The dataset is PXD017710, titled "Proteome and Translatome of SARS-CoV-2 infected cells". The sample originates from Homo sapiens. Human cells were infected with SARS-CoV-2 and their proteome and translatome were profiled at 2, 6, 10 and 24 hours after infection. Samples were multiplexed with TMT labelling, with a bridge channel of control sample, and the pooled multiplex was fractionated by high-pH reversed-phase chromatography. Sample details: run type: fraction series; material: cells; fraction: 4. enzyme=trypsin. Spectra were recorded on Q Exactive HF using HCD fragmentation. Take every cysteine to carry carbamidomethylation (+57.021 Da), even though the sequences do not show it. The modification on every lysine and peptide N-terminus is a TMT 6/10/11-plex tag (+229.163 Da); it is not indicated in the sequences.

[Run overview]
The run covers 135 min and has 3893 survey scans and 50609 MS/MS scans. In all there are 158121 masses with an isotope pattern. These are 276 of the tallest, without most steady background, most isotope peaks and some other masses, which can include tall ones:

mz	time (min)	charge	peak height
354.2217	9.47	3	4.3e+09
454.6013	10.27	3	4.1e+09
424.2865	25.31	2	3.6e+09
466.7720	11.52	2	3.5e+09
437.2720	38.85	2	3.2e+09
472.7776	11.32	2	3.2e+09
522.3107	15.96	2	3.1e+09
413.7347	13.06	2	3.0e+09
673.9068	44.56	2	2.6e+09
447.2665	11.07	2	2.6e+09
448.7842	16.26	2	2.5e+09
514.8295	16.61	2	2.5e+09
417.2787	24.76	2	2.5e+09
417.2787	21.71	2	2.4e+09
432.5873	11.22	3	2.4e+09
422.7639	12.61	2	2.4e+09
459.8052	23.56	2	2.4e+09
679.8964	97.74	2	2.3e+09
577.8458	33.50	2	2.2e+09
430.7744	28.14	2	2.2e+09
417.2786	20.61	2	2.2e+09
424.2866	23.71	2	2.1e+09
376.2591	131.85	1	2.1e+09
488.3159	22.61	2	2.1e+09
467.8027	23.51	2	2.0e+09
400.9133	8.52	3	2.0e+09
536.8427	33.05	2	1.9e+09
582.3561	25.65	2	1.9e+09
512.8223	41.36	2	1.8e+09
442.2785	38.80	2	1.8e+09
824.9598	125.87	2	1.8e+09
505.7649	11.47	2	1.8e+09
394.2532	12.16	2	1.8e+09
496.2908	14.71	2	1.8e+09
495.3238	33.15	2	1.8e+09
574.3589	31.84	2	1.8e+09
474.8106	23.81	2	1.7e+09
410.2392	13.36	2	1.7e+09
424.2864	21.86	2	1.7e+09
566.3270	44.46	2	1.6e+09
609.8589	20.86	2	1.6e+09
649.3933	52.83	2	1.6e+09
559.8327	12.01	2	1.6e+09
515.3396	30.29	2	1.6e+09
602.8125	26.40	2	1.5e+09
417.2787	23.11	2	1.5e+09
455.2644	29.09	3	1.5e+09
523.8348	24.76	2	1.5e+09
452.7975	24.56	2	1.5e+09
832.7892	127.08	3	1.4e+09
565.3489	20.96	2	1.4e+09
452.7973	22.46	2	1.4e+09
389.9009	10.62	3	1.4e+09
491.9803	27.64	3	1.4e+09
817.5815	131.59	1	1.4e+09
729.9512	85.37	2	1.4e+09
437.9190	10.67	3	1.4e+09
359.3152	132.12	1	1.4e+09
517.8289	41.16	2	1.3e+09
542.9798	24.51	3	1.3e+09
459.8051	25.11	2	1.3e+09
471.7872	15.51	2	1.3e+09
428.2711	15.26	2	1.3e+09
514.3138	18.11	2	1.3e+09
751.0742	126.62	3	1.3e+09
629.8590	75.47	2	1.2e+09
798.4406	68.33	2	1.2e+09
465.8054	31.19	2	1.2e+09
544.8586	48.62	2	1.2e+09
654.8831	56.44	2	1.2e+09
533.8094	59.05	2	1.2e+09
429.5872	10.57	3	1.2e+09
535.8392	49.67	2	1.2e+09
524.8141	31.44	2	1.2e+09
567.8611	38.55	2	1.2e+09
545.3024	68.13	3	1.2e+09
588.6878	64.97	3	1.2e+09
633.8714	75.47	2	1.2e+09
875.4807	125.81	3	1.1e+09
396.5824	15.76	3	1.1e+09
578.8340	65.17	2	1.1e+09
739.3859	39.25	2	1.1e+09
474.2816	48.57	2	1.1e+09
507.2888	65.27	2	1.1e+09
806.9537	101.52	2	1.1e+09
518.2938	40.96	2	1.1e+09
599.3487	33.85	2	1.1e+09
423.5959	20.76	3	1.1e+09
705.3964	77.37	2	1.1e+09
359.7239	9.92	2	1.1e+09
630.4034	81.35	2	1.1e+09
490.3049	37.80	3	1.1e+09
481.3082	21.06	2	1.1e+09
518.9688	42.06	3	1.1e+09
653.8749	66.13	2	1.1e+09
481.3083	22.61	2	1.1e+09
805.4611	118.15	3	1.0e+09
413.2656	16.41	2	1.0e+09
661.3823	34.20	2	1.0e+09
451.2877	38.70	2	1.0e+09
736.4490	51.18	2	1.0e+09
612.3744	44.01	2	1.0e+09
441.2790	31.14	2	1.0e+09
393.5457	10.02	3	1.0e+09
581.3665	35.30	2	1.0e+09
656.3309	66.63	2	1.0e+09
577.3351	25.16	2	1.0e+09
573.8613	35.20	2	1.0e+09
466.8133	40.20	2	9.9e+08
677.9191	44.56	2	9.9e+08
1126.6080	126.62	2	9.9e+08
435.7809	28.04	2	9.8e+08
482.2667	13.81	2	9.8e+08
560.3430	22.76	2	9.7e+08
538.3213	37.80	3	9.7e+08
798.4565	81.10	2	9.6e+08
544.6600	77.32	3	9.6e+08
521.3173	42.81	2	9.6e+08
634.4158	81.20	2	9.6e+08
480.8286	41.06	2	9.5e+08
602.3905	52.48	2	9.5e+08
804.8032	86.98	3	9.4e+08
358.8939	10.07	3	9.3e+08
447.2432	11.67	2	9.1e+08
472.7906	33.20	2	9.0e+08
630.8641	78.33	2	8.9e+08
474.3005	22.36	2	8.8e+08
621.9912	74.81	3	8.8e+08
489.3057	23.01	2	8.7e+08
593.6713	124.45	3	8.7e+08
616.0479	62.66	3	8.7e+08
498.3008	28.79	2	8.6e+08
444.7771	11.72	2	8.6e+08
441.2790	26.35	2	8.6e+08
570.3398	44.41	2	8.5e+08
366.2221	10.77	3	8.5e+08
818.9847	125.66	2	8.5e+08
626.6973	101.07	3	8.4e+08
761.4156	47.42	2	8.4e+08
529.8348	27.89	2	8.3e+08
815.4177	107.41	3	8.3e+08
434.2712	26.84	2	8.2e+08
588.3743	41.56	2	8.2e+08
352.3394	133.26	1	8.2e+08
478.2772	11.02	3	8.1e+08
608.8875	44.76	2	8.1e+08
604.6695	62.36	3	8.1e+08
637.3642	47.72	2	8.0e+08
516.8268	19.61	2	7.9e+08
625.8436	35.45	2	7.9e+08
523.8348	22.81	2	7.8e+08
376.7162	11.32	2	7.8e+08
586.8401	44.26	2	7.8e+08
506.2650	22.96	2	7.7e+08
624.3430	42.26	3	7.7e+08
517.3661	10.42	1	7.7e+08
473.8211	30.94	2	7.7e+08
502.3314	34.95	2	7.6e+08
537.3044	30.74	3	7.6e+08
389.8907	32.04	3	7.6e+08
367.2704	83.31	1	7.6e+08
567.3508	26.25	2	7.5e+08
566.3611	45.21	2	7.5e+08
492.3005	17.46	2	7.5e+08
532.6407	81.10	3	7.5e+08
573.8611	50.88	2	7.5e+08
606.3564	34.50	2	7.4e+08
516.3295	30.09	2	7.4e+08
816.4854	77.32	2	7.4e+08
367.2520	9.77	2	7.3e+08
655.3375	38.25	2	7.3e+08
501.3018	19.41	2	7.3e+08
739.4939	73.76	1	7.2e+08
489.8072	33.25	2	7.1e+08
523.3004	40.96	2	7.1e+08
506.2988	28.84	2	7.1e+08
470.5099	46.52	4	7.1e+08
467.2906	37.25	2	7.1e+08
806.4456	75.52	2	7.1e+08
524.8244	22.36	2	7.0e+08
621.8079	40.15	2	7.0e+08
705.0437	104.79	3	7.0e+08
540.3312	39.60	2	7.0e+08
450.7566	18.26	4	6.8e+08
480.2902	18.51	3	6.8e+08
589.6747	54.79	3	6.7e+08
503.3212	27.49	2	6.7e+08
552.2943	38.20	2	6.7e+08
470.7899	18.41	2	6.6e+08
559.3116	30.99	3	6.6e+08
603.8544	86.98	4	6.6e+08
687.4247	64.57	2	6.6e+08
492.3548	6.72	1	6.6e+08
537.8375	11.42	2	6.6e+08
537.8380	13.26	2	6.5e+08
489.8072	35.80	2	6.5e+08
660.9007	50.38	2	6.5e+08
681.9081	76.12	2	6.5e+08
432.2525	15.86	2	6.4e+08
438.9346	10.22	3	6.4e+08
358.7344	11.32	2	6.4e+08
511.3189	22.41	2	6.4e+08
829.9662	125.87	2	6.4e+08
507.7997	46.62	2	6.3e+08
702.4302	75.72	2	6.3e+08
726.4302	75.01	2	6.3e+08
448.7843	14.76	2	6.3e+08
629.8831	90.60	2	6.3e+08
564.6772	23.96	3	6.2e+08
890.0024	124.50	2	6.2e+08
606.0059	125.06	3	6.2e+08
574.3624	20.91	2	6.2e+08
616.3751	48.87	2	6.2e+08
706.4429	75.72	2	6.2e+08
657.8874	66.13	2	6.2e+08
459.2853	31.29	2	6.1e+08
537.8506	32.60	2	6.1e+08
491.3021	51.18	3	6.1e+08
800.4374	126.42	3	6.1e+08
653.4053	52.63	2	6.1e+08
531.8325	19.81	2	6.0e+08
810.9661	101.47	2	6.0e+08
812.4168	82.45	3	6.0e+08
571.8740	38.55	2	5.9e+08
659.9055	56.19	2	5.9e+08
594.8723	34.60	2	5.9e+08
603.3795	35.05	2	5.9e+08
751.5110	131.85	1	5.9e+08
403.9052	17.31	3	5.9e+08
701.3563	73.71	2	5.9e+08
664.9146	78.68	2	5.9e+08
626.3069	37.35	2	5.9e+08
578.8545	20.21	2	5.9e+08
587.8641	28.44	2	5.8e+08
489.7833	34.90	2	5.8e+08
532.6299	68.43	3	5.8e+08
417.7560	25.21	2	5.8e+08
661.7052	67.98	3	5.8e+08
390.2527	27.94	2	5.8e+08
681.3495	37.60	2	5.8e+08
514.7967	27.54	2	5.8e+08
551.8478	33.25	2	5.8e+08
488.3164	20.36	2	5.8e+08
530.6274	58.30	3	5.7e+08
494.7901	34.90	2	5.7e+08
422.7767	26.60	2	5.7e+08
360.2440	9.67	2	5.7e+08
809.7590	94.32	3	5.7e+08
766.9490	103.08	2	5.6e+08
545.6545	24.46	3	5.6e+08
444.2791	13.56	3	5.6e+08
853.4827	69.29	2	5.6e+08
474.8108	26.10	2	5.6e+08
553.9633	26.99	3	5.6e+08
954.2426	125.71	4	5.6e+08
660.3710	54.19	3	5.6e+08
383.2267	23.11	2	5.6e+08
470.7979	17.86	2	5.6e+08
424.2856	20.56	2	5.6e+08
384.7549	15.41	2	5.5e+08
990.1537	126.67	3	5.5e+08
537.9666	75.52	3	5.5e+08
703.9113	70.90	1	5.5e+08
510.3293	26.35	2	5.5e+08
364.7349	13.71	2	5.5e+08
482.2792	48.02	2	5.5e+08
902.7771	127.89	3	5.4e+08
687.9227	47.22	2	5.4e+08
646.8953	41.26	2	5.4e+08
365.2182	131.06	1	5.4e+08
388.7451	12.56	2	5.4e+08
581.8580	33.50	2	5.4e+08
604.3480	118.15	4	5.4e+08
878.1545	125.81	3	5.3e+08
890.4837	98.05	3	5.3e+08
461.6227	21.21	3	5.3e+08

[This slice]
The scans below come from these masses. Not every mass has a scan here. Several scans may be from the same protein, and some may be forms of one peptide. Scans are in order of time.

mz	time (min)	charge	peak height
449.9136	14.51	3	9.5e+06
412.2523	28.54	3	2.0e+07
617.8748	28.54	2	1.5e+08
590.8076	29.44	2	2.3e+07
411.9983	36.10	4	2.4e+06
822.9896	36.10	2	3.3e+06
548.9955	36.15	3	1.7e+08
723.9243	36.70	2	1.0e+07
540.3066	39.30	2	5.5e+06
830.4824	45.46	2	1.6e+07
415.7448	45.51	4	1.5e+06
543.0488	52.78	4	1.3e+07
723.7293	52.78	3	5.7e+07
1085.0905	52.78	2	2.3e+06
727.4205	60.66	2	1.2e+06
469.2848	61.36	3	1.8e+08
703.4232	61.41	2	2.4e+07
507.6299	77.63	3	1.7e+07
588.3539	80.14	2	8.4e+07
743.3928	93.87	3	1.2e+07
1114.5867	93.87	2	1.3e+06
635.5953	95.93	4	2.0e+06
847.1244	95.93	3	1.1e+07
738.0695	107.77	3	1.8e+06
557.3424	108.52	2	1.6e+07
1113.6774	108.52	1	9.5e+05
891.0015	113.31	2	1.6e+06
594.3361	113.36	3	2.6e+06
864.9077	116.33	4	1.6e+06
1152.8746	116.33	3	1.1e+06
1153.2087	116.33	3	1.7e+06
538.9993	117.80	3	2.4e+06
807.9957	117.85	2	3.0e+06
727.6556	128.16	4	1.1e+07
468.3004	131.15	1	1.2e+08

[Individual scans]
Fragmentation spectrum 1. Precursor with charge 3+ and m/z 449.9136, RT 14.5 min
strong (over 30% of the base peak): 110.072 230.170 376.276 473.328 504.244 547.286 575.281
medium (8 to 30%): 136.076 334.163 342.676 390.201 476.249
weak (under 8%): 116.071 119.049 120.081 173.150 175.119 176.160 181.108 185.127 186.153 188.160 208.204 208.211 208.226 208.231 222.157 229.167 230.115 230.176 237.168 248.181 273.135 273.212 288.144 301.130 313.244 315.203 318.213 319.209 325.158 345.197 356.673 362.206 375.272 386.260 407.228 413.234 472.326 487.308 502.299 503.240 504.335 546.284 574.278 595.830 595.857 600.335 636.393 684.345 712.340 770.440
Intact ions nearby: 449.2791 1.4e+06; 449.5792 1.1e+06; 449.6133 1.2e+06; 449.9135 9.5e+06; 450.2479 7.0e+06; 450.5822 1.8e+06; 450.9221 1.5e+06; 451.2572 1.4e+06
First choice: CNAHYPK - high
Peak identities:
| m/z | ion |
|---|---|
| 110.072 | H immonium |
| 136.076 | Y immonium |
| 230.170 | intact tag |
| 237.168 | y(2)++ |
| 273.135 | int(HY-CO) |
| 301.130 | int(HY) |
| 356.673 | b(4)++ |
| 362.206 | a(1) |
| 376.276 | y(1) |
| 390.201 | b(1) |
| 473.328 | y(2) |
| 476.249 | a(2) |
| 504.244 | b(2) |
| 547.286 | a(3) |
| 575.281 | b(3) |
| 636.393 | y(3) |
| 684.345 | a(4) |
| 712.340 | b(4) |

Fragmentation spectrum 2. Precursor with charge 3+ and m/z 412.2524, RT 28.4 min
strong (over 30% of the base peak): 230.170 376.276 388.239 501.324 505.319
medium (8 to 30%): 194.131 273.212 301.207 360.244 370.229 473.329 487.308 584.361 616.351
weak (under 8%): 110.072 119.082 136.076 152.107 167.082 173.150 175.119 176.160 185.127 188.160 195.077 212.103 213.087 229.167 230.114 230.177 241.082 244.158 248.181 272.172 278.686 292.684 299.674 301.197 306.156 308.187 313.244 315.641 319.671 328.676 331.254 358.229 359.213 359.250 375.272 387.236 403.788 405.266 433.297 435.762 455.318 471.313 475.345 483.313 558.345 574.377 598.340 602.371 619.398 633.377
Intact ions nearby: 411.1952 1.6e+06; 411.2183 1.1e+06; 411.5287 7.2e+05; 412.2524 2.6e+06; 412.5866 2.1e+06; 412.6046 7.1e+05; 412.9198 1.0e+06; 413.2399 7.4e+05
First choice: ASLTQEK - high
Peak identities:
| m/z | ion |
|---|---|
| 212.103 | int(TQ-H2O) |
| 230.114 | int(TQ) |
| 230.170 | intact tag |
| 244.158 | y(2)-H2O++ |
| 273.212 | a(1) |
| 301.207 | b(1) |
| 308.187 | y(3)-H2O++ |
| 359.250 | y(1)-NH3 |
| 360.244 | a(2) |
| 370.229 | b(2)-H2O |
| 376.276 | y(1) |
| 388.239 | b(2) |
| 473.329 | a(3) |
| 483.313 | b(3)-H2O |
| 487.308 | y(2)-H2O |
| 501.324 | b(3) |
| 505.319 | y(2) |
| 574.377 | a(4) |
| 584.361 | b(4)-H2O |
| 602.371 | b(4) |
| 616.351 | y(3)-NH3 |
| 633.377 | y(3) |

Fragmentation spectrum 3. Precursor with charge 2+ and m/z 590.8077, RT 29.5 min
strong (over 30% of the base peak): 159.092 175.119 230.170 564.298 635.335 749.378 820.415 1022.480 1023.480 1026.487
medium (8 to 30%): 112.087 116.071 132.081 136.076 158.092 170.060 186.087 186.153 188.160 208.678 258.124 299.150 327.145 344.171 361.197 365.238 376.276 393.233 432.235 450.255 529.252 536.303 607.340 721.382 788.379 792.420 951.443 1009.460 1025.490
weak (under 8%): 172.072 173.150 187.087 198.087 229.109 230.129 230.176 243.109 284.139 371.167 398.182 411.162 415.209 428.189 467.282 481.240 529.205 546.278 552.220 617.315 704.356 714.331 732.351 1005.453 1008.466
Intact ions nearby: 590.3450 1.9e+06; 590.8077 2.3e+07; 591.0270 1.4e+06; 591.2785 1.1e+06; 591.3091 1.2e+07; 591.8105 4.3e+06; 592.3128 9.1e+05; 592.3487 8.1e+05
First choice: YGNANAWR - high
Peak identities:
| m/z | ion |
|---|---|
| 112.087 | R-NH3 immonium |
| 136.076 | Y immonium |
| 158.092 | y(1)-NH3 |
| 159.092 | W immonium |
| 172.072 | int(GN) |
| 175.119 | y(1) |
| 186.087 | int(NA) |
| 230.129 | int(AW-CO) |
| 230.170 | intact tag |
| 243.109 | int(GNA) |
| 258.124 | int(AW) |
| 344.171 | y(2)-NH3 |
| 361.197 | y(2) |
| 365.238 | a(1) |
| 371.167 | int(NANA) |
| 393.233 | b(1) |
| 415.209 | y(3)-NH3 |
| 432.235 | y(3) |
| 450.255 | b(2) |
| 529.252 | y(4)-NH3 |
| 536.303 | a(3) |
| 546.278 | y(4) |
| 564.298 | b(3) |
| 607.340 | a(4) |
| 617.315 | y(5) |
| 635.335 | b(4) |
| 714.331 | y(6)-NH3 |
| 721.382 | a(5) |
| 732.351 | b(5)-NH3 |
| 749.378 | b(5) |
| 788.379 | y(7) |
| 792.420 | a(6) |
| 820.415 | b(6) |

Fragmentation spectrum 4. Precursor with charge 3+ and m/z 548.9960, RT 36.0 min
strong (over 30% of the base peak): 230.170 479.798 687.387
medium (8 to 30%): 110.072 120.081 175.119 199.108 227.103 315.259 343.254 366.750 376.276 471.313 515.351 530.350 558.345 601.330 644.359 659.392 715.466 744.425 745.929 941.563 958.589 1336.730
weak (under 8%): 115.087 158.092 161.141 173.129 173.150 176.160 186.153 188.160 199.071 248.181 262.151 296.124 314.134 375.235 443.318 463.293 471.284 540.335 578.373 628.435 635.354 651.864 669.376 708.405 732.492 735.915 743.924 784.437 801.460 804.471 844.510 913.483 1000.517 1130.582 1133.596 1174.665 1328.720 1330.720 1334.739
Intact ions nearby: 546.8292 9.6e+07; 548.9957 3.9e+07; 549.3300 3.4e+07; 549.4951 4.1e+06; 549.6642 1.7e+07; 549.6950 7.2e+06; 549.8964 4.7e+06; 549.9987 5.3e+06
First choice: LQSEPESIRK - high
Peak identities:
| m/z | ion |
|---|---|
| 199.108 | int(EP-CO) |
| 227.103 | int(EP) |
| 230.170 | intact tag |
| 296.124 | int(SEP-H2O) |
| 314.134 | int(SEP) |
| 315.259 | a(1) |
| 343.254 | b(1) |
| 366.750 | y(4)++ |
| 376.276 | y(1) |
| 443.318 | a(2) |
| 471.284 | y(6)-NH3++ |
| 471.313 | b(2) |
| 479.798 | y(6)++ |
| 515.351 | y(2)-NH3 |
| 530.350 | a(3) |
| 540.335 | b(3)-H2O |
| 558.345 | b(3) |
| 628.435 | y(3)-NH3 |
| 635.354 | b(9)++ |
| 651.864 | y(9)++ |
| 659.392 | a(4) |
| 669.376 | b(4)-H2O |
| 687.387 | b(4) |
| 715.466 | y(4)-NH3 |
| 732.492 | y(4) |
| 784.437 | b(5) |
| 844.510 | y(5)-NH3 |
| 913.483 | b(6) |
| 941.563 | y(6)-NH3 |
| 958.589 | y(6) |
| 1000.517 | b(7) |
| 1174.665 | y(8) |

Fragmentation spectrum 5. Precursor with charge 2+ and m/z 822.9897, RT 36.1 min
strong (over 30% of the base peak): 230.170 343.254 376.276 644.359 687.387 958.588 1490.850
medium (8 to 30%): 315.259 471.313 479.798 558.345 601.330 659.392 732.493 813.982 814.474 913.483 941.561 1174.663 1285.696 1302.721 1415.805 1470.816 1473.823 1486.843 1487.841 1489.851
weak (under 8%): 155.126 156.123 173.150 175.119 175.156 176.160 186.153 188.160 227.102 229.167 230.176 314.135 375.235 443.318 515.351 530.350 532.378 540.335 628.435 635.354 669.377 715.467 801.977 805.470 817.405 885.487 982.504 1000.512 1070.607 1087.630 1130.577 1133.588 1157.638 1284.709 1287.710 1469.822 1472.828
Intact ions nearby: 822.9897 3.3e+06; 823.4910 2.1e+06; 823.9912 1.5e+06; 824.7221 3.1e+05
Same neutral mass as scan 4, in a different charge state and at about the same time. Recurring here: scan 4's b(6), b(7), b(9)++, y(1), y(4), y(6), y(6)++ and y(8).
First choice: LQSEPESIRK - high
Peak identities:
| m/z | ion |
|---|---|
| 227.102 | int(EP) |
| 230.170 | intact tag |
| 314.135 | int(SEP) |
| 315.259 | a(1) |
| 343.254 | b(1) |
| 376.276 | y(1) |
| 443.318 | a(2) |
| 471.313 | b(2) |
| 479.798 | y(6)++ |
| 515.351 | y(2)-NH3 |
| 530.350 | a(3) |
| 532.378 | y(2) |
| 540.335 | b(3)-H2O |
| 558.345 | b(3) |
| 628.435 | y(3)-NH3 |
| 635.354 | b(9)++ |
| 659.392 | a(4) |
| 669.377 | b(4)-H2O |
| 687.387 | b(4) |
| 715.467 | y(4)-NH3 |
| 732.493 | y(4) |
| 813.982 | parent-H2O++ |
| 814.474 | parent-NH3++ |
| 885.487 | a(6) |
| 913.483 | b(6) |
| 941.561 | y(6)-NH3 |
| 958.588 | y(6) |
| 982.504 | b(7)-H2O |
| 1000.512 | b(7) |
| 1070.607 | y(7)-NH3 |
| 1087.630 | y(7) |
| 1157.638 | y(8)-NH3 |
| 1174.663 | y(8) |
| 1284.709 | y(9)-H2O |
| 1285.696 | y(9)-NH3 |
| 1302.721 | y(9) |

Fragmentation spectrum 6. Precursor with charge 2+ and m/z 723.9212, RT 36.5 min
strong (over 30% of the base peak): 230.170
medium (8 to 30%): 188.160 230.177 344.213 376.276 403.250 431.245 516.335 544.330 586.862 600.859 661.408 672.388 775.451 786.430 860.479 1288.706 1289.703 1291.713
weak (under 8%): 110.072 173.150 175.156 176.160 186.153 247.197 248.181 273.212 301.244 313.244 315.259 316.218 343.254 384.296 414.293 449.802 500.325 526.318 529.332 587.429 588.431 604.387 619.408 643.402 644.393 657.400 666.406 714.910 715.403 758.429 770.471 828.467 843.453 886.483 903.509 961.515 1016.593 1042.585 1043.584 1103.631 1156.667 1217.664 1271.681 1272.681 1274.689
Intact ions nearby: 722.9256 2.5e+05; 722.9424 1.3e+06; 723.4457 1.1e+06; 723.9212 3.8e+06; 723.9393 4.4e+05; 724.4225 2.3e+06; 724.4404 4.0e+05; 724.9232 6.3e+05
First choice: NSLQNGKLD - high
Peak identities:
| m/z | ion |
|---|---|
| 230.170 | intact tag |
| 316.218 | a(1) |
| 344.213 | b(1) |
| 403.250 | a(2) |
| 431.245 | b(2) |
| 516.335 | a(3) |
| 526.318 | b(3)-H2O |
| 529.332 | int(NGK) |
| 544.330 | b(3) |
| 600.859 | b(7)++ |
| 604.387 | y(3) |
| 643.402 | y(4)-H2O |
| 644.393 | a(4) |
| 657.400 | b(8)++ |
| 661.408 | y(4) |
| 672.388 | b(4) |
| 714.910 | parent-H2O++ |
| 715.403 | parent-NH3++ |
| 758.429 | y(5)-NH3 |
| 775.451 | y(5) |
| 786.430 | b(5) |
| 843.453 | b(6) |
| 886.483 | y(6)-NH3 |
| 903.509 | y(6) |
| 1016.593 | y(7) |
| 1103.631 | y(8) |

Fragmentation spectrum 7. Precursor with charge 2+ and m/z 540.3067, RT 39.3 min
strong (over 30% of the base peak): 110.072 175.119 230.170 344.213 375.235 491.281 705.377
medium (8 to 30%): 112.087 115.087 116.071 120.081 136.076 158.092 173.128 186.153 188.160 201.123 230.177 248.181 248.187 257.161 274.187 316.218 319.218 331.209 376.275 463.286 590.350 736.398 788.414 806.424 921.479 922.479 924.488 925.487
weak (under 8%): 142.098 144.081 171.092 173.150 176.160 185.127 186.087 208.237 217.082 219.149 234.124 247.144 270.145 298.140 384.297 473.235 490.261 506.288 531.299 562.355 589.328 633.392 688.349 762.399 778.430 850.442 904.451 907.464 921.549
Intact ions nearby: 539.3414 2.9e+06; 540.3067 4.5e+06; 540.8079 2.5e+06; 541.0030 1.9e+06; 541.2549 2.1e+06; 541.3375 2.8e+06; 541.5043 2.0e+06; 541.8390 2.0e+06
First choice: NFVDTVR - high
Peak identities:
| m/z | ion |
|---|---|
| 112.087 | R-NH3 immonium |
| 120.081 | F immonium |
| 158.092 | y(1)-NH3 |
| 173.128 | int(TV-CO) |
| 175.119 | y(1) |
| 201.123 | int(TV) |
| 217.082 | int(DT) |
| 219.149 | int(FV-CO) |
| 230.170 | intact tag |
| 247.144 | int(FV) |
| 257.161 | y(2)-NH3 |
| 274.187 | y(2) |
| 316.218 | a(1) |
| 344.213 | b(1) |
| 375.235 | y(3) |
| 463.286 | a(2) |
| 473.235 | y(4)-NH3 |
| 490.261 | y(4) |
| 491.281 | b(2) |
| 531.299 | parent-H2O++ |
| 562.355 | a(3) |
| 589.328 | y(5) |
| 590.350 | b(3) |
| 688.349 | b(4)-NH3 |
| 705.377 | b(4) |
| 736.398 | y(6) |
| 778.430 | a(5) |
| 788.414 | b(5)-H2O |
| 806.424 | b(5) |

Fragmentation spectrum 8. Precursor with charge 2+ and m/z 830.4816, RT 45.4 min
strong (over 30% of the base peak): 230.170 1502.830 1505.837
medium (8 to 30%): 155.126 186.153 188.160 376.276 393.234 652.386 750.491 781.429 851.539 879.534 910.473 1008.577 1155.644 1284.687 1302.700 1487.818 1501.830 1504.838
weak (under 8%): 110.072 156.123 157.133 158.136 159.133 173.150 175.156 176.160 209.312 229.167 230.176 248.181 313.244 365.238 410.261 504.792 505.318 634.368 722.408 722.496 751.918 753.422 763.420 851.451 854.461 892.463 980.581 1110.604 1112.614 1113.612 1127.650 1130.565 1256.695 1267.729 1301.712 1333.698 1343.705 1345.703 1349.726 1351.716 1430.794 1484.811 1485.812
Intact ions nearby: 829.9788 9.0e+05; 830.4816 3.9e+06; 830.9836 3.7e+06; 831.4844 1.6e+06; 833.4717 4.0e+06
First choice: YKEEFEK - high
Peak identities:
| m/z | ion |
|---|---|
| 230.170 | intact tag |
| 365.238 | a(1) |
| 376.276 | y(1) |
| 393.234 | b(1) |
| 504.792 | b(4)++ |
| 505.318 | y(2) |
| 634.368 | y(6)++ |
| 652.386 | y(3) |
| 722.496 | a(2) |
| 750.491 | b(2) |
| 763.420 | y(4)-H2O |
| 781.429 | y(4) |
| 851.539 | a(3) |
| 879.534 | b(3) |
| 892.463 | y(5)-H2O |
| 910.473 | y(5) |
| 980.581 | a(4) |
| 1008.577 | b(4) |
| 1127.650 | a(5) |
| 1155.644 | b(5) |
| 1256.695 | a(6) |
| 1267.729 | y(6) |
| 1284.687 | b(6) |

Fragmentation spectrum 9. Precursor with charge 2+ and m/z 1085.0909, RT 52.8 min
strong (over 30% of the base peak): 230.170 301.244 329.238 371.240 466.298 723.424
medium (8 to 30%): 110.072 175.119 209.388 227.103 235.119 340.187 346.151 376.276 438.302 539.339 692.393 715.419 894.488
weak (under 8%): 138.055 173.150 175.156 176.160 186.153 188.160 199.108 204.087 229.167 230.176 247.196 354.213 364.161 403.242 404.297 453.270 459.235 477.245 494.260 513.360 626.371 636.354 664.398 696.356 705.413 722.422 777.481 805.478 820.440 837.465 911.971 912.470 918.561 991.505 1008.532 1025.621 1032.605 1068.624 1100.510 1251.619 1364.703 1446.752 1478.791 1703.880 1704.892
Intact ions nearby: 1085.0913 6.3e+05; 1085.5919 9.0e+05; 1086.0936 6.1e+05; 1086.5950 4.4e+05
First choice: VHPEIINENGNPSYK - high
Peak identities:
| m/z | ion |
|---|---|
| 110.072 | H immonium |
| 199.108 | int(PE-CO) |
| 227.103 | int(PE) |
| 230.170 | intact tag |
| 235.119 | int(HP) |
| 301.244 | a(1) |
| 329.238 | b(1) |
| 340.187 | int(PEI) |
| 346.151 | int(HPE-H2O) |
| 364.161 | int(HPE) |
| 376.276 | y(1) |
| 438.302 | a(2) |
| 453.270 | int(PEII) |
| 466.298 | b(2) |
| 477.245 | int(HPEI) |
| 539.339 | y(2) |
| 626.371 | y(3) |
| 664.398 | a(4) |
| 692.393 | b(4) |
| 696.356 | int(PEIINE) |
| 705.413 | y(4)-H2O |
| 723.424 | y(4) |
| 777.481 | a(5) |
| 805.478 | b(5) |
| 820.440 | y(5)-NH3 |
| 837.465 | y(5) |
| 894.488 | y(6) |
| 911.971 | y(14)-H2O++ |
| 912.470 | y(14)-H2O++ iso1 |
| 918.561 | b(6) |
| 991.505 | y(7)-NH3 |
| 1008.532 | y(7) |
| 1032.605 | b(7) |
| 1251.619 | y(9) |
| 1364.703 | y(10) |
| 1446.752 | b(11) |
| 1703.880 | y(13) |
| 1704.892 | y(13) iso1 |

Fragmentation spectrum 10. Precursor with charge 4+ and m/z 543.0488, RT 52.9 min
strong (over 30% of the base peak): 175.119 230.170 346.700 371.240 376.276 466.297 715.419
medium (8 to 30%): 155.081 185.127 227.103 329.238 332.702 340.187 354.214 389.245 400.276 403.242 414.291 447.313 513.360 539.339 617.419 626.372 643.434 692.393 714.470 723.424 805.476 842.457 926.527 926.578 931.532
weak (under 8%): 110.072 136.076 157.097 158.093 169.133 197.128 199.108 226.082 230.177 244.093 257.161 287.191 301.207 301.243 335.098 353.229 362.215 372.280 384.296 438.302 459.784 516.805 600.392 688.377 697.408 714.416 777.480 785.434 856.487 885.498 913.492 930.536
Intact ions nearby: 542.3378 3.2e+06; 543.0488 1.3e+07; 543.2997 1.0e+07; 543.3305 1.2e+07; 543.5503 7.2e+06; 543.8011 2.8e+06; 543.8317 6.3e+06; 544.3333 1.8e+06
Same neutral mass as scan 9, in a different charge state and at about the same time. Shared peaks include scan 9's b(1), b(2), b(4), b(5), y(1), y(2), y(3) and y(4).
First choice: VHPEIINENGNPSYK - high
Peak identities:
| m/z | ion |
|---|---|
| 110.072 | H immonium |
| 136.076 | Y immonium |
| 230.170 | intact tag |
| 301.243 | a(1) |
| 329.238 | b(1) |
| 340.187 | int(PEI) |
| 346.700 | b(4)++ |
| 362.215 | y(4)++ |
| 376.276 | y(1) |
| 403.242 | b(5)++ |
| 438.302 | a(2) |
| 459.784 | b(6)++ |
| 466.297 | b(2) |
| 516.805 | b(7)++ |
| 539.339 | y(2) |
| 626.372 | y(3) |
| 692.393 | b(4) |
| 723.424 | y(4) |
| 777.480 | a(5) |
| 805.476 | b(5) |

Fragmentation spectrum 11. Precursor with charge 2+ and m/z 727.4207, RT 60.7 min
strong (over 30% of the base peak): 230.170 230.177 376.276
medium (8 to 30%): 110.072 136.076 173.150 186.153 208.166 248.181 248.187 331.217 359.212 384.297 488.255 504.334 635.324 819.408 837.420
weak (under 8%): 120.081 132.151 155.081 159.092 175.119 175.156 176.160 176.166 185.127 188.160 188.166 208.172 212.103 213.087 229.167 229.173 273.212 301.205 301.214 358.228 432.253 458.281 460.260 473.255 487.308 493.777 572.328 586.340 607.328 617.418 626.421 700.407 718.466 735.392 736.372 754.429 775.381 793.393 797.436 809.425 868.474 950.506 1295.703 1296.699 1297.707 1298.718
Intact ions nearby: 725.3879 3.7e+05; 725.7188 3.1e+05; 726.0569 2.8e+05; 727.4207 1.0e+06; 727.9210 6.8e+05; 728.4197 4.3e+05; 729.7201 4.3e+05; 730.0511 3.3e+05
First choice: EEFTTLQK - high
Peak identities:
| m/z | ion |
|---|---|
| 120.081 | F immonium |
| 230.170 | intact tag |
| 331.217 | a(1) |
| 359.212 | b(1) |
| 376.276 | y(1) |
| 460.260 | a(2) |
| 487.308 | y(2)-NH3 |
| 488.255 | b(2) |
| 504.334 | y(2) |
| 607.328 | a(3) |
| 617.418 | y(3) |
| 635.324 | b(3) |
| 718.466 | y(4) |
| 736.372 | b(4) |
| 809.425 | a(5) |
| 819.408 | b(5)-H2O |
| 837.420 | b(5) |
| 950.506 | b(6) |

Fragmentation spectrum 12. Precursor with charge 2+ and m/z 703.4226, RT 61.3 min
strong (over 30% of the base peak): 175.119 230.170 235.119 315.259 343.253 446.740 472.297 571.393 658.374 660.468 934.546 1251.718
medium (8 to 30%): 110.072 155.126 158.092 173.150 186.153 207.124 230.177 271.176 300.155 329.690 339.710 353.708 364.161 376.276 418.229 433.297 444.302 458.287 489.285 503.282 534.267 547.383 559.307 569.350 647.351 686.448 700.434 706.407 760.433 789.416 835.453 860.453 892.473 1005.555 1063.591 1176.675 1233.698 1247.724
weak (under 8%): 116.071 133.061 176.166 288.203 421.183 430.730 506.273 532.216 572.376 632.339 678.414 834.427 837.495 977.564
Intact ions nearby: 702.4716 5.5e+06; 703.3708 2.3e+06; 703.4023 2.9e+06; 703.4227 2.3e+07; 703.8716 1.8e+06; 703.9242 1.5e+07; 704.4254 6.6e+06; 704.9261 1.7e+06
First choice: LEPHEGLLLR - high
Peak identities:
| m/z | ion |
|---|---|
| 110.072 | H immonium |
| 158.092 | y(1)-NH3 |
| 175.119 | y(1) |
| 207.124 | int(PH-CO) |
| 230.170 | intact tag |
| 235.119 | int(PH) |
| 271.176 | y(2)-NH3 |
| 288.203 | y(2) |
| 300.155 | int(EGL) |
| 315.259 | a(1) |
| 343.253 | b(1) |
| 364.161 | int(EPH) |
| 418.229 | b(5)++ |
| 421.183 | int(PHEG) |
| 444.302 | a(2) |
| 446.740 | b(6)++ |
| 472.297 | b(2) |
| 503.282 | b(7)++ |
| 534.267 | int(PHEGL) |
| 569.350 | b(3) |
| 571.393 | y(5) |
| 647.351 | int(PHEGLL) |
| 678.414 | a(4) |
| 700.434 | y(6) |
| 706.407 | b(4) |
| 835.453 | b(5) |
| 837.495 | y(7) |
| 892.473 | b(6) |
| 934.546 | y(8) |
| 977.564 | a(7) |
| 1005.555 | b(7) |
| 1063.591 | y(9) |

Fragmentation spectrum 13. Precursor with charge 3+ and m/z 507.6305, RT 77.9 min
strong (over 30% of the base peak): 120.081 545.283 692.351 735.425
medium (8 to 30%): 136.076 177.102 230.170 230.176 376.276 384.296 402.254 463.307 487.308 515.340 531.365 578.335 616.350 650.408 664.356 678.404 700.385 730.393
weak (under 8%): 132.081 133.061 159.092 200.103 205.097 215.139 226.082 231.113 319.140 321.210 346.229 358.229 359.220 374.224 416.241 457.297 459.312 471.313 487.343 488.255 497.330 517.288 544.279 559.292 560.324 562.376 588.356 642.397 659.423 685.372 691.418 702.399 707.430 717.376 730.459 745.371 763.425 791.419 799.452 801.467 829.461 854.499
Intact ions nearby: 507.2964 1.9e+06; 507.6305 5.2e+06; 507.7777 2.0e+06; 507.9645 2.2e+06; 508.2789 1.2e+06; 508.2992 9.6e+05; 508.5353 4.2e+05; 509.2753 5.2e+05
First choice: GSLENVLDSK picked at isotope +1 - high
Peak identities:
| m/z | ion |
|---|---|
| 230.170 | intact tag |
| 346.229 | a(2) |
| 374.224 | b(2) |
| 376.276 | y(1) |
| 459.312 | a(3) |
| 463.307 | y(2) |
| 487.308 | b(3) |
| 517.288 | y(7)++ |
| 560.324 | y(3)-H2O |
| 578.335 | y(3) |
| 588.356 | a(4) |
| 616.350 | b(4) |
| 691.418 | y(4) |
| 702.399 | a(5) |
| 730.393 | b(5) |
| 801.467 | a(6) |
| 829.461 | b(6) |

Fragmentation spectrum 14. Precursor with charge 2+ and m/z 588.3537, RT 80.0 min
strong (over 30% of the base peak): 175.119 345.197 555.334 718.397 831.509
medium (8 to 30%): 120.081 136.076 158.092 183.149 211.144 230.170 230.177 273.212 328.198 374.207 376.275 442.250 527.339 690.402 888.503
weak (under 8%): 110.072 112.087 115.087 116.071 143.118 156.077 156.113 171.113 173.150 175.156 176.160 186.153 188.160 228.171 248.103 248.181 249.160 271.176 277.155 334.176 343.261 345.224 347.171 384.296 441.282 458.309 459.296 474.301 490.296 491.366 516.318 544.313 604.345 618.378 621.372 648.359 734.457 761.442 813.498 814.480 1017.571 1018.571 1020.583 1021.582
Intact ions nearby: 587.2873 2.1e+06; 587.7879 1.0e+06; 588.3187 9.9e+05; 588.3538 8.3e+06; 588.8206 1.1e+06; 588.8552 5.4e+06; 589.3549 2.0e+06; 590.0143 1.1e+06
First choice: DPLYIGLR - high
Peak identities:
| m/z | ion |
|---|---|
| 112.087 | R-NH3 immonium |
| 136.076 | Y immonium |
| 143.118 | int(IG-CO) |
| 158.092 | y(1)-NH3 |
| 171.113 | int(IG) |
| 175.119 | y(1) |
| 183.149 | int(PL-CO) |
| 211.144 | int(PL) |
| 230.170 | intact tag |
| 249.160 | int(LY-CO) |
| 271.176 | y(2)-NH3 |
| 277.155 | int(LY) |
| 328.198 | y(3)-NH3 |
| 334.176 | int(YIG) |
| 345.197 | b(1) |
| 345.224 | y(3) |
| 374.207 | int(PLY) |
| 441.282 | y(4)-NH3 |
| 442.250 | b(2) |
| 458.309 | y(4) |
| 527.339 | a(3) |
| 544.313 | int(PLYIG) |
| 555.334 | b(3) |
| 604.345 | y(5)-NH3 |
| 621.372 | y(5) |
| 690.402 | a(4) |
| 718.397 | b(4) |
| 734.457 | y(6) |
| 814.480 | y(7)-NH3 |
| 831.509 | y(7) |
| 888.503 | b(6) |

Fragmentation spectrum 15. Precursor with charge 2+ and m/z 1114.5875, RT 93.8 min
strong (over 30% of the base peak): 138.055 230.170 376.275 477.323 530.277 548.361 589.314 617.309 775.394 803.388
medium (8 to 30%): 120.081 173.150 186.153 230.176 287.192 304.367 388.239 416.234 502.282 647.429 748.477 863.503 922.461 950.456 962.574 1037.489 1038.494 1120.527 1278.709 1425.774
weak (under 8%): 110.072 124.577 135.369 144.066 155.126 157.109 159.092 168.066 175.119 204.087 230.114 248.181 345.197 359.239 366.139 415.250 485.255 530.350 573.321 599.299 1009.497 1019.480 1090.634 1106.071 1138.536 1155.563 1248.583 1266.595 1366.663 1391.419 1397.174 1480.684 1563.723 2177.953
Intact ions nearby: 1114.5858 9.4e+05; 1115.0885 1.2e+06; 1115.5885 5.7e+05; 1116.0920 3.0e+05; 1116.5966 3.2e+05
First choice: GENSWFSTQVDTVATK - high
Peak identities:
| m/z | ion |
|---|---|
| 120.081 | F immonium |
| 159.092 | W immonium |
| 230.114 | int(TQ) |
| 230.170 | intact tag |
| 287.192 | b(1) |
| 376.275 | y(1) |
| 388.239 | a(2) |
| 416.234 | b(2) |
| 477.323 | y(2) |
| 502.282 | a(3) |
| 530.277 | b(3) |
| 530.350 | y(3)-H2O |
| 548.361 | y(3) |
| 589.314 | a(4) |
| 599.299 | b(4)-H2O |
| 617.309 | b(4) |
| 647.429 | y(4) |
| 748.477 | y(5) |
| 775.394 | a(5) |
| 803.388 | b(5) |
| 863.503 | y(6) |
| 922.461 | a(6) |
| 950.456 | b(6) |
| 962.574 | y(7) |
| 1009.497 | a(7) |
| 1019.480 | b(7)-H2O |
| 1037.489 | b(7) |
| 1038.494 | b(7) iso1 |
| 1090.634 | y(8) |
| 1106.071 | parent-NH3++ |
| 1120.527 | b(8)-H2O |
| 1138.536 | b(8) |
| 1248.583 | b(9)-H2O |
| 1266.595 | b(9) |
| 1278.709 | y(10) |
| 1425.774 | y(11) |
| 1480.684 | b(11) |
| 1563.723 | b(12)-H2O |

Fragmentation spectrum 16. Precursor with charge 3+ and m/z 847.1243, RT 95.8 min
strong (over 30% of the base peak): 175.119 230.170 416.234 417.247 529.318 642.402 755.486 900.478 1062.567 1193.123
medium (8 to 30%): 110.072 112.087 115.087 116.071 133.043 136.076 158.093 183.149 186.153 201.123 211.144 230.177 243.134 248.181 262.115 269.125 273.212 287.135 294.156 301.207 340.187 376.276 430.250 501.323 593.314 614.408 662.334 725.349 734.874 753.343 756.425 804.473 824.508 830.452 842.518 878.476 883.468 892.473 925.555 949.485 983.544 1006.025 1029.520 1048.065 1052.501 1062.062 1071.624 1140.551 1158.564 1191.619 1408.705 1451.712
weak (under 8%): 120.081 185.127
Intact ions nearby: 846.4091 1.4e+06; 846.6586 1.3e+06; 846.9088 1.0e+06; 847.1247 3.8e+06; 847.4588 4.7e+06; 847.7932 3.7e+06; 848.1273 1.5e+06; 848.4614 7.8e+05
First choice: ADLLLSTQPGREEGSPLELER - high
Peak identities:
| m/z | ion |
|---|---|
| 112.087 | R-NH3 immonium |
| 158.093 | y(1)-NH3 |
| 175.119 | y(1) |
| 183.149 | int(PL-CO) |
| 201.123 | int(LS) |
| 211.144 | int(PL) |
| 230.170 | intact tag |
| 243.134 | int(LE) |
| 273.212 | a(1) |
| 287.135 | y(2)-NH3 |
| 301.207 | b(1) |
| 340.187 | int(PLE) |
| 416.234 | b(2) |
| 417.247 | y(3) |
| 501.323 | a(3) |
| 529.318 | b(3) |
| 614.408 | a(4) |
| 642.402 | b(4) |
| 734.874 | y(13)++ |
| 755.486 | b(5) |
| 756.425 | y(6) |
| 824.508 | b(6)-H2O |
| 842.518 | b(6) |
| 892.473 | b(15)++ |
| 900.478 | y(8) |
| 925.555 | b(7)-H2O |
| 949.485 | y(17)++ |
| 1006.025 | y(18)++ |
| 1029.520 | y(9) |
| 1062.062 | b(18)++ |
| 1062.567 | y(19)++ |
| 1071.624 | b(8) |
| 1140.551 | y(10)-H2O |
| 1158.564 | y(10) |
| 1451.712 | y(13)-NH3 |

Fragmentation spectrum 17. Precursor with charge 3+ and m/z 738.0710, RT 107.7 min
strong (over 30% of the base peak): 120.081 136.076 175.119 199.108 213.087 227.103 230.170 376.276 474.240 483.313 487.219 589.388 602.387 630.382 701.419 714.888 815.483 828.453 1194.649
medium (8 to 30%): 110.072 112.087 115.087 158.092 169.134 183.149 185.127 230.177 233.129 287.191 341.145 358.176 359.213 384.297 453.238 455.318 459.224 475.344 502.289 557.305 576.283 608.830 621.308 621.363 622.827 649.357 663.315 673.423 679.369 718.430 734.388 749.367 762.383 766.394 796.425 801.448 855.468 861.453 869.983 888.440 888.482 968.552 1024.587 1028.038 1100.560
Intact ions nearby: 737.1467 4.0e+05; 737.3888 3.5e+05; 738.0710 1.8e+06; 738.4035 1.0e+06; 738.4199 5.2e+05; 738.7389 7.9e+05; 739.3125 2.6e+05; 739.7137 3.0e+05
First choice: EDFQRIPELAINPLGDR - high
Peak identities:
| m/z | ion |
|---|---|
| 112.087 | R-NH3 immonium |
| 120.081 | F immonium |
| 158.092 | y(1)-NH3 |
| 175.119 | y(1) |
| 230.170 | intact tag |
| 359.213 | b(1) |
| 453.238 | b(5)++ |
| 474.240 | b(2) |
| 557.305 | y(5) |
| 621.308 | b(3) |
| 622.827 | b(8)++ |
| 679.369 | b(9)++ |
| 714.888 | b(10)++ |
| 749.367 | b(4) |
| 828.453 | b(12)++ |
| 855.468 | y(8) |
| 869.983 | y(15)++ |
| 888.440 | b(5)-NH3 |
| 968.552 | y(9) |
| 1194.649 | y(11) |
Probable second peptide in the scan: GPVFAPPYEPLPENVK/3 at m/z 738.09, with y(1) 376.276, y(2) 475.344, b(3) 483.313, y(3) 589.388, b(4) 630.382, b(5) 701.419, y(4) 718.430, y(5) 815.483

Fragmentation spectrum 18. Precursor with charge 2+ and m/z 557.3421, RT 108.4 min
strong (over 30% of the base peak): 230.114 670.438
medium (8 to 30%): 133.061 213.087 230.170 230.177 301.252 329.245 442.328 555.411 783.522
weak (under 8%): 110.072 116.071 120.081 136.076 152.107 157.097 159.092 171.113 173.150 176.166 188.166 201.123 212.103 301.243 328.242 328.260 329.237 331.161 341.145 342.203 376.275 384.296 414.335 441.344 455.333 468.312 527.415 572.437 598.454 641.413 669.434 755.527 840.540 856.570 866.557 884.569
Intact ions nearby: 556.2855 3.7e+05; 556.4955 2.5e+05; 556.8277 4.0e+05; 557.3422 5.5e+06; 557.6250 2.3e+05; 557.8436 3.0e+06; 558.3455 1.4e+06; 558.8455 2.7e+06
First choice: VILDLTPN - high
Peak identities:
| m/z | ion |
|---|---|
| 133.061 | y(1) |
| 212.103 | y(2)-H2O |
| 213.087 | y(2)-NH3 |
| 230.114 | y(2) |
| 230.170 | intact tag |
| 301.243 | a(1) |
| 329.237 | b(1) |
| 331.161 | y(3) |
| 342.203 | int(ILD) |
| 414.335 | a(2) |
| 442.328 | b(2) |
| 527.415 | a(3) |
| 555.411 | b(3) |
| 670.438 | b(4) |
| 755.527 | a(5) |
| 783.522 | b(5) |
| 856.570 | a(6) |
| 866.557 | b(6)-H2O |
| 884.569 | b(6) |

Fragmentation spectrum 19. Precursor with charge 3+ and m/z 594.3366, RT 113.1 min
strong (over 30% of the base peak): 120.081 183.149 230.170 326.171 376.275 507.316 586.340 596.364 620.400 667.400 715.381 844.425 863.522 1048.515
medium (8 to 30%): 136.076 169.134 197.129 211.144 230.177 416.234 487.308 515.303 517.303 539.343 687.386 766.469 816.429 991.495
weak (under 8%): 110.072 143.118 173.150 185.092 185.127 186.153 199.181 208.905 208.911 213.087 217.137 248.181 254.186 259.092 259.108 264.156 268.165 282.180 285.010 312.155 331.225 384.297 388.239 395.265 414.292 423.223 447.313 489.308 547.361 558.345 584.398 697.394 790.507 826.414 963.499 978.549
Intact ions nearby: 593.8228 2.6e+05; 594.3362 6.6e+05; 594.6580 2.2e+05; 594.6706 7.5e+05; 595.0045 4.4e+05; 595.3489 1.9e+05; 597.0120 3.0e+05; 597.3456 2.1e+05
First choice: GEVAEEFGIIMK - high
Peak identities:
| m/z | ion |
|---|---|
| 120.081 | F immonium |
| 230.170 | intact tag |
| 259.092 | int(EE) |
| 376.275 | y(1) |
| 388.239 | a(2) |
| 416.234 | b(2) |
| 487.308 | a(3) |
| 489.308 | y(2)-H2O |
| 507.316 | y(2) |
| 515.303 | b(3) |
| 558.345 | a(4) |
| 586.340 | b(4) |
| 620.400 | y(3) |
| 687.386 | a(5) |
| 715.381 | b(5) |
| 790.507 | y(5) |
| 816.429 | a(6) |
| 826.414 | b(6)-H2O |
| 844.425 | b(6) |
| 963.499 | a(7) |
| 991.495 | b(7) |
| 1048.515 | b(8) |

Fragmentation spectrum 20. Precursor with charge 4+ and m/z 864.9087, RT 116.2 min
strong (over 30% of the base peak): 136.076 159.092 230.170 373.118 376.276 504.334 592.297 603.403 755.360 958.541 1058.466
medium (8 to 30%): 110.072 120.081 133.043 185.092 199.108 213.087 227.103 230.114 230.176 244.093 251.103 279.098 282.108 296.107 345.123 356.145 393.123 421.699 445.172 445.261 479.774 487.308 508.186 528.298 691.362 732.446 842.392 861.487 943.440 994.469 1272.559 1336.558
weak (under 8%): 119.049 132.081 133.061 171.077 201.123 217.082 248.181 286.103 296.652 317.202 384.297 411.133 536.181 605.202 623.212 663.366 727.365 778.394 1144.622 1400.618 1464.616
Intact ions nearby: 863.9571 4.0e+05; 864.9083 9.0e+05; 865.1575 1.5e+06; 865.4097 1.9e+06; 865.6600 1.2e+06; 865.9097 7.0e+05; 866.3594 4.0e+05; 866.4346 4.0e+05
First choice: SQM[Oxidation]YSTDYDQILPDCYSWPEEVQK - high
Peak identities:
| m/z | ion |
|---|---|
| 133.043 | C(cam) immonium |
| 136.076 | Y immonium |
| 159.092 | W immonium |
| 185.092 | int(PD-CO) |
| 199.108 | int(PE-CO) |
| 213.087 | int(PD) |
| 217.082 | int(TD) |
| 227.103 | int(PE) |
| 230.170 | intact tag |
| 244.093 | int(DQ) |
| 251.103 | int(YS) |
| 279.098 | int(DY) |
| 317.202 | b(1) |
| 356.145 | int(PEE) |
| 373.118 | int(PDC) |
| 376.276 | y(1) |
| 393.123 | int(CYS-H2O) |
| 411.133 | int(CYS) |
| 445.261 | b(2) |
| 479.774 | y(6)++ |
| 487.308 | y(2)-NH3 |
| 504.334 | y(2) |
| 528.298 | b(3)-CH4SO |
| 536.181 | int(PDCY) |
| 592.297 | b(3) |
| 603.403 | y(3) |
| 623.212 | int(PDCYS) |
| 691.362 | b(4)-CH4SO |
| 727.365 | a(4) |
| 732.446 | y(4) |
| 755.360 | b(4) |
| 778.394 | b(5)-CH4SO |
| 842.392 | b(5) |
| 861.487 | y(5) |
| 943.440 | b(6) |
| 958.541 | y(6) |
| 994.469 | b(7)-CH4SO |
| 1058.466 | b(7) |
| 1144.622 | y(7) |
| 1272.559 | b(9)-CH4SO |
| 1336.558 | b(9) |
| 1400.618 | b(10)-CH4SO |
| 1464.616 | b(10) |

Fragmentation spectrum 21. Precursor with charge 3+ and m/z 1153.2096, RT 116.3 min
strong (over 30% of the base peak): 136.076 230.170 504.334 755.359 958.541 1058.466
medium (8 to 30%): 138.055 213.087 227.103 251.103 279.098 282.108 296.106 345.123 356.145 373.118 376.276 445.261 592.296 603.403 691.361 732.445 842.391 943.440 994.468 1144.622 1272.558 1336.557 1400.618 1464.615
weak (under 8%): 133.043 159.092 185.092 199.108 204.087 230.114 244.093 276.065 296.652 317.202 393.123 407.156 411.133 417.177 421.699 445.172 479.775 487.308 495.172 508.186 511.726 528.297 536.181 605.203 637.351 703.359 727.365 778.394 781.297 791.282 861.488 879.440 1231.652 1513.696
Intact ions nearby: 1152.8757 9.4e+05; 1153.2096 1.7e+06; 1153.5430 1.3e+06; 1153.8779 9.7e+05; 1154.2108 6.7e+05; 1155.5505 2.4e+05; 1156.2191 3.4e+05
First choice: SQM[Oxidation]YSTDYDQILPDCYSWPEEVQK picked at isotope +1 - high
Peak identities:
| m/z | ion |
|---|---|
| 133.043 | C(cam) immonium |
| 136.076 | Y immonium |
| 159.092 | W immonium |
| 185.092 | int(PD-CO) |
| 199.108 | int(PE-CO) |
| 213.087 | int(PD) |
| 227.103 | int(PE) |
| 230.170 | intact tag |
| 244.093 | int(DQ) |
| 251.103 | int(YS) |
| 276.065 | int(DC) |
| 279.098 | int(DY) |
| 317.202 | b(1) |
| 356.145 | int(PEE) |
| 373.118 | int(PDC) |
| 376.276 | y(1) |
| 393.123 | int(CYS-H2O) |
| 407.156 | int(YDQ) |
| 411.133 | int(CYS) |
| 445.261 | b(2) |
| 479.775 | y(6)++ |
| 487.308 | y(2)-NH3 |
| 495.172 | int(TDYD) |
| 504.334 | y(2) |
| 528.297 | b(3)-CH4SO |
| 536.181 | int(PDCY) |
| 592.296 | b(3) |
| 603.403 | y(3) |
| 691.361 | b(4)-CH4SO |
| 727.365 | a(4) |
| 732.445 | y(4) |
| 755.359 | b(4) |
| 778.394 | b(5)-CH4SO |
| 842.391 | b(5) |
| 861.488 | y(5) |
| 879.440 | b(6)-CH4SO |
| 943.440 | b(6) |
| 958.541 | y(6) |
| 994.468 | b(7)-CH4SO |
| 1058.466 | b(7) |
| 1144.622 | y(7) |
| 1231.652 | y(8) |
| 1272.558 | b(9)-CH4SO |
| 1336.557 | b(9) |
| 1400.618 | b(10)-CH4SO |
| 1464.615 | b(10) |
| 1513.696 | b(11)-CH4SO |

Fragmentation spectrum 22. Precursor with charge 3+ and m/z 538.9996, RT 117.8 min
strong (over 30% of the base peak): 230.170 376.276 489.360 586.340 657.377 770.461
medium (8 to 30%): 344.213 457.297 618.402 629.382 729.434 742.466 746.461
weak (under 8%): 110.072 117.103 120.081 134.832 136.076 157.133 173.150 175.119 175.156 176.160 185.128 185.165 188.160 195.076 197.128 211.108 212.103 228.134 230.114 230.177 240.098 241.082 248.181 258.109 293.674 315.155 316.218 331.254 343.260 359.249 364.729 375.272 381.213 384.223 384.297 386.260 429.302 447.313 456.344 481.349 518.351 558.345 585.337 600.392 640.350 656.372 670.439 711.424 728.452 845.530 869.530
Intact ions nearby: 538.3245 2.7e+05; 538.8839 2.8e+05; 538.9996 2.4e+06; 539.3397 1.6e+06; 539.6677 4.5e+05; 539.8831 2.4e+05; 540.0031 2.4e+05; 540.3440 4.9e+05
First choice: NLEAIVQEIK - high
Peak identities:
| m/z | ion |
|---|---|
| 157.133 | int(AI-CO) |
| 185.128 | int(AI) |
| 228.134 | int(VQ) |
| 230.114 | int(QE-CO) |
| 230.170 | intact tag |
| 240.098 | int(QE-H2O) |
| 258.109 | int(QE) |
| 316.218 | a(1) |
| 344.213 | b(1) |
| 359.249 | y(1)-NH3 |
| 364.729 | y(4)-H2O++ |
| 376.276 | y(1) |
| 429.302 | a(2) |
| 457.297 | b(2) |
| 489.360 | y(2) |
| 558.345 | a(3) |
| 586.340 | b(3) |
| 600.392 | y(3)-H2O |
| 618.402 | y(3) |
| 629.382 | a(4) |
| 640.350 | b(4)-NH3 |
| 657.377 | b(4) |
| 728.452 | y(4)-H2O |
| 729.434 | y(4)-NH3 |
| 742.466 | a(5) |
| 746.461 | y(4) |
| 770.461 | b(5) |
| 845.530 | y(5) |
| 869.530 | b(6) |

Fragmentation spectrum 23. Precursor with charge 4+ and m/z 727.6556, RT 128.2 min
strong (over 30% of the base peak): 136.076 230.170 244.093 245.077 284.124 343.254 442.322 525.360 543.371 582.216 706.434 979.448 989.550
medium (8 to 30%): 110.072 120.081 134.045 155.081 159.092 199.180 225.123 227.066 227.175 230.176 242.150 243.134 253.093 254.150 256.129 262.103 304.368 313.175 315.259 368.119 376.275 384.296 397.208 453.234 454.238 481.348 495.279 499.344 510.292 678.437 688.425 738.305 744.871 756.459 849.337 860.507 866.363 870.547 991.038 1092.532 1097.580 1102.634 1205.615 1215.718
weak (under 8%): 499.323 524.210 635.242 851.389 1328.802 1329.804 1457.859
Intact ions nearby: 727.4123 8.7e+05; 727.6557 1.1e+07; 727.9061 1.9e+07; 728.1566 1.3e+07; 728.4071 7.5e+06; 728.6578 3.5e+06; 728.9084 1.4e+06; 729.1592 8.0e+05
First choice: IVTYPGELLLQGVHDDVDIILLQD - high
Peak identities:
| m/z | ion |
|---|---|
| 110.072 | H immonium |
| 134.045 | y(1) |
| 136.076 | Y immonium |
| 155.081 | int(PG) |
| 199.180 | int(LL-CO) |
| 225.123 | int(EL-H2O) |
| 227.175 | int(LL) |
| 230.170 | intact tag |
| 242.150 | int(LQ) |
| 243.134 | int(EL) |
| 244.093 | y(2)-H2O |
| 245.077 | y(2)-NH3 |
| 253.093 | int(HD) |
| 262.103 | y(2) |
| 284.124 | int(PGE) |
| 315.259 | a(1) |
| 343.254 | b(1) |
| 368.119 | int(HDD) |
| 397.208 | int(PGEL) |
| 442.322 | b(2) |
| 510.292 | int(PGELL) |
| 525.360 | b(3)-H2O |
| 543.371 | b(3) |
| 678.437 | a(4) |
| 688.425 | b(4)-H2O |
| 706.434 | b(4) |
| 860.507 | b(6) |
| 989.550 | b(7) |
| 1097.580 | b(18)++ |
| 1102.634 | b(8) |
| 1215.718 | b(9) |
| 1328.802 | b(10) |
| 1329.804 | b(10) iso1 |

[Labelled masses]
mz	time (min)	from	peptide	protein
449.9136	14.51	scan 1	CNAHYPK	LASP1 (or a close relative)
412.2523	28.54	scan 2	ASLTQEK	ME1
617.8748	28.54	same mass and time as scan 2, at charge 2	ASLTQEK	ME1
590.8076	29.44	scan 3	YGNANAWR	PPP6C
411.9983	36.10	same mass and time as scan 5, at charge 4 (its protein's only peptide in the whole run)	LQSEPESIRK	CLTA (rests on one peptide)
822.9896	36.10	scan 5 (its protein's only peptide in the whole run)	LQSEPESIRK	CLTA (rests on one peptide)
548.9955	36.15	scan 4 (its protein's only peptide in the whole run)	LQSEPESIRK	CLTA (rests on one peptide)
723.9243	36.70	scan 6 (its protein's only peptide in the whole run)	NSLQNGKLD	TLCD4 (rests on one peptide)
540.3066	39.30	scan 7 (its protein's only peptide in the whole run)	NFVDTVR	SLC12A7 (rests on one peptide)
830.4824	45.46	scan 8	YKEEFEK	LASP1
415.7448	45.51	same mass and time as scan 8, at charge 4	YKEEFEK	LASP1
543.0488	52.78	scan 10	VHPEIINENGNPSYK	TXNDC12
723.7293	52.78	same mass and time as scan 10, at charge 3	VHPEIINENGNPSYK	TXNDC12
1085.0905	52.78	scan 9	VHPEIINENGNPSYK	TXNDC12
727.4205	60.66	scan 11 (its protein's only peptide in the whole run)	EEFTTLQK	PLEKHA8P1 (or a close relative) (rests on one peptide)
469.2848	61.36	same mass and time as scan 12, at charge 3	LEPHEGLLLR	SLC3A2
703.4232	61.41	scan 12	LEPHEGLLLR	SLC3A2
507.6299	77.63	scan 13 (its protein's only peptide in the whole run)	GSLENVLDSK picked at isotope +1	USP8 (rests on one peptide)
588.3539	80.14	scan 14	DPLYIGLR	ME1
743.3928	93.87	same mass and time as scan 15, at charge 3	GENSWFSTQVDTVATK	SLC3A2
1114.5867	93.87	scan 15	GENSWFSTQVDTVATK	SLC3A2
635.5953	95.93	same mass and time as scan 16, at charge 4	ADLLLSTQPGREEGSPLELER	SLC3A2
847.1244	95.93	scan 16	ADLLLSTQPGREEGSPLELER	SLC3A2
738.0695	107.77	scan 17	EDFQRIPELAINPLGDR	CHP1
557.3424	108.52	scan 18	VILDLTPN	SLC3A2
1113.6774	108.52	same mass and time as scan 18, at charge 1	VILDLTPN	SLC3A2
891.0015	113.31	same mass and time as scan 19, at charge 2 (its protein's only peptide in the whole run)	GEVAEEFGIIMK	USP8 (rests on one peptide)
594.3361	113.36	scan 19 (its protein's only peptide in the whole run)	GEVAEEFGIIMK	USP8 (rests on one peptide)
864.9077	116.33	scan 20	SQM[Oxidation]YSTDYDQILPDCYSWPEEVQK	ME1
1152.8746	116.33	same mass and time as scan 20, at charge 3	SQM[Oxidation]YSTDYDQILPDCYSWPEEVQK	ME1
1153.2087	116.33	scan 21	SQM[Oxidation]YSTDYDQILPDCYSWPEEVQK picked at isotope +1	ME1
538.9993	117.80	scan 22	NLEAIVQEIK	ME1
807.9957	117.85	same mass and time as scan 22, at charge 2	NLEAIVQEIK	ME1
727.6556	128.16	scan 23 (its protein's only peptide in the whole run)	IVTYPGELLLQGVHDDVDIILLQD	ABRACL (rests on one peptide)
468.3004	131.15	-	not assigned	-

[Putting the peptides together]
- Scans 1 and 8: 2 peptides of LIM and SH3 domain protein 1 (LASP1, Q14847). These scans cover residues 53-59 and 86-92 of its 261 residues. 1 of the peptides could also come from a close relative.
- Scans 2, 14, 20, 21 and 22: 4 peptides of NADP-dependent malic enzyme (ME1, P48163). These scans cover residues 205-212, 345-351, 363-372 and 542-565 of its 572 residues.
- Scans 12, 15, 16 and 18: 4 peptides of Amino acid transporter heavy chain SLC3A2 (SLC3A2, P08195). These scans cover residues 304-311, 314-329, 593-613 and 616-625 of its 630 residues.
- Scans 13 and 19: 2 peptides of Ubiquitin carboxyl-terminal hydrolase 8 (USP8, P40818). These scans cover residues 152-161 and 824-835 of its 1118 residues.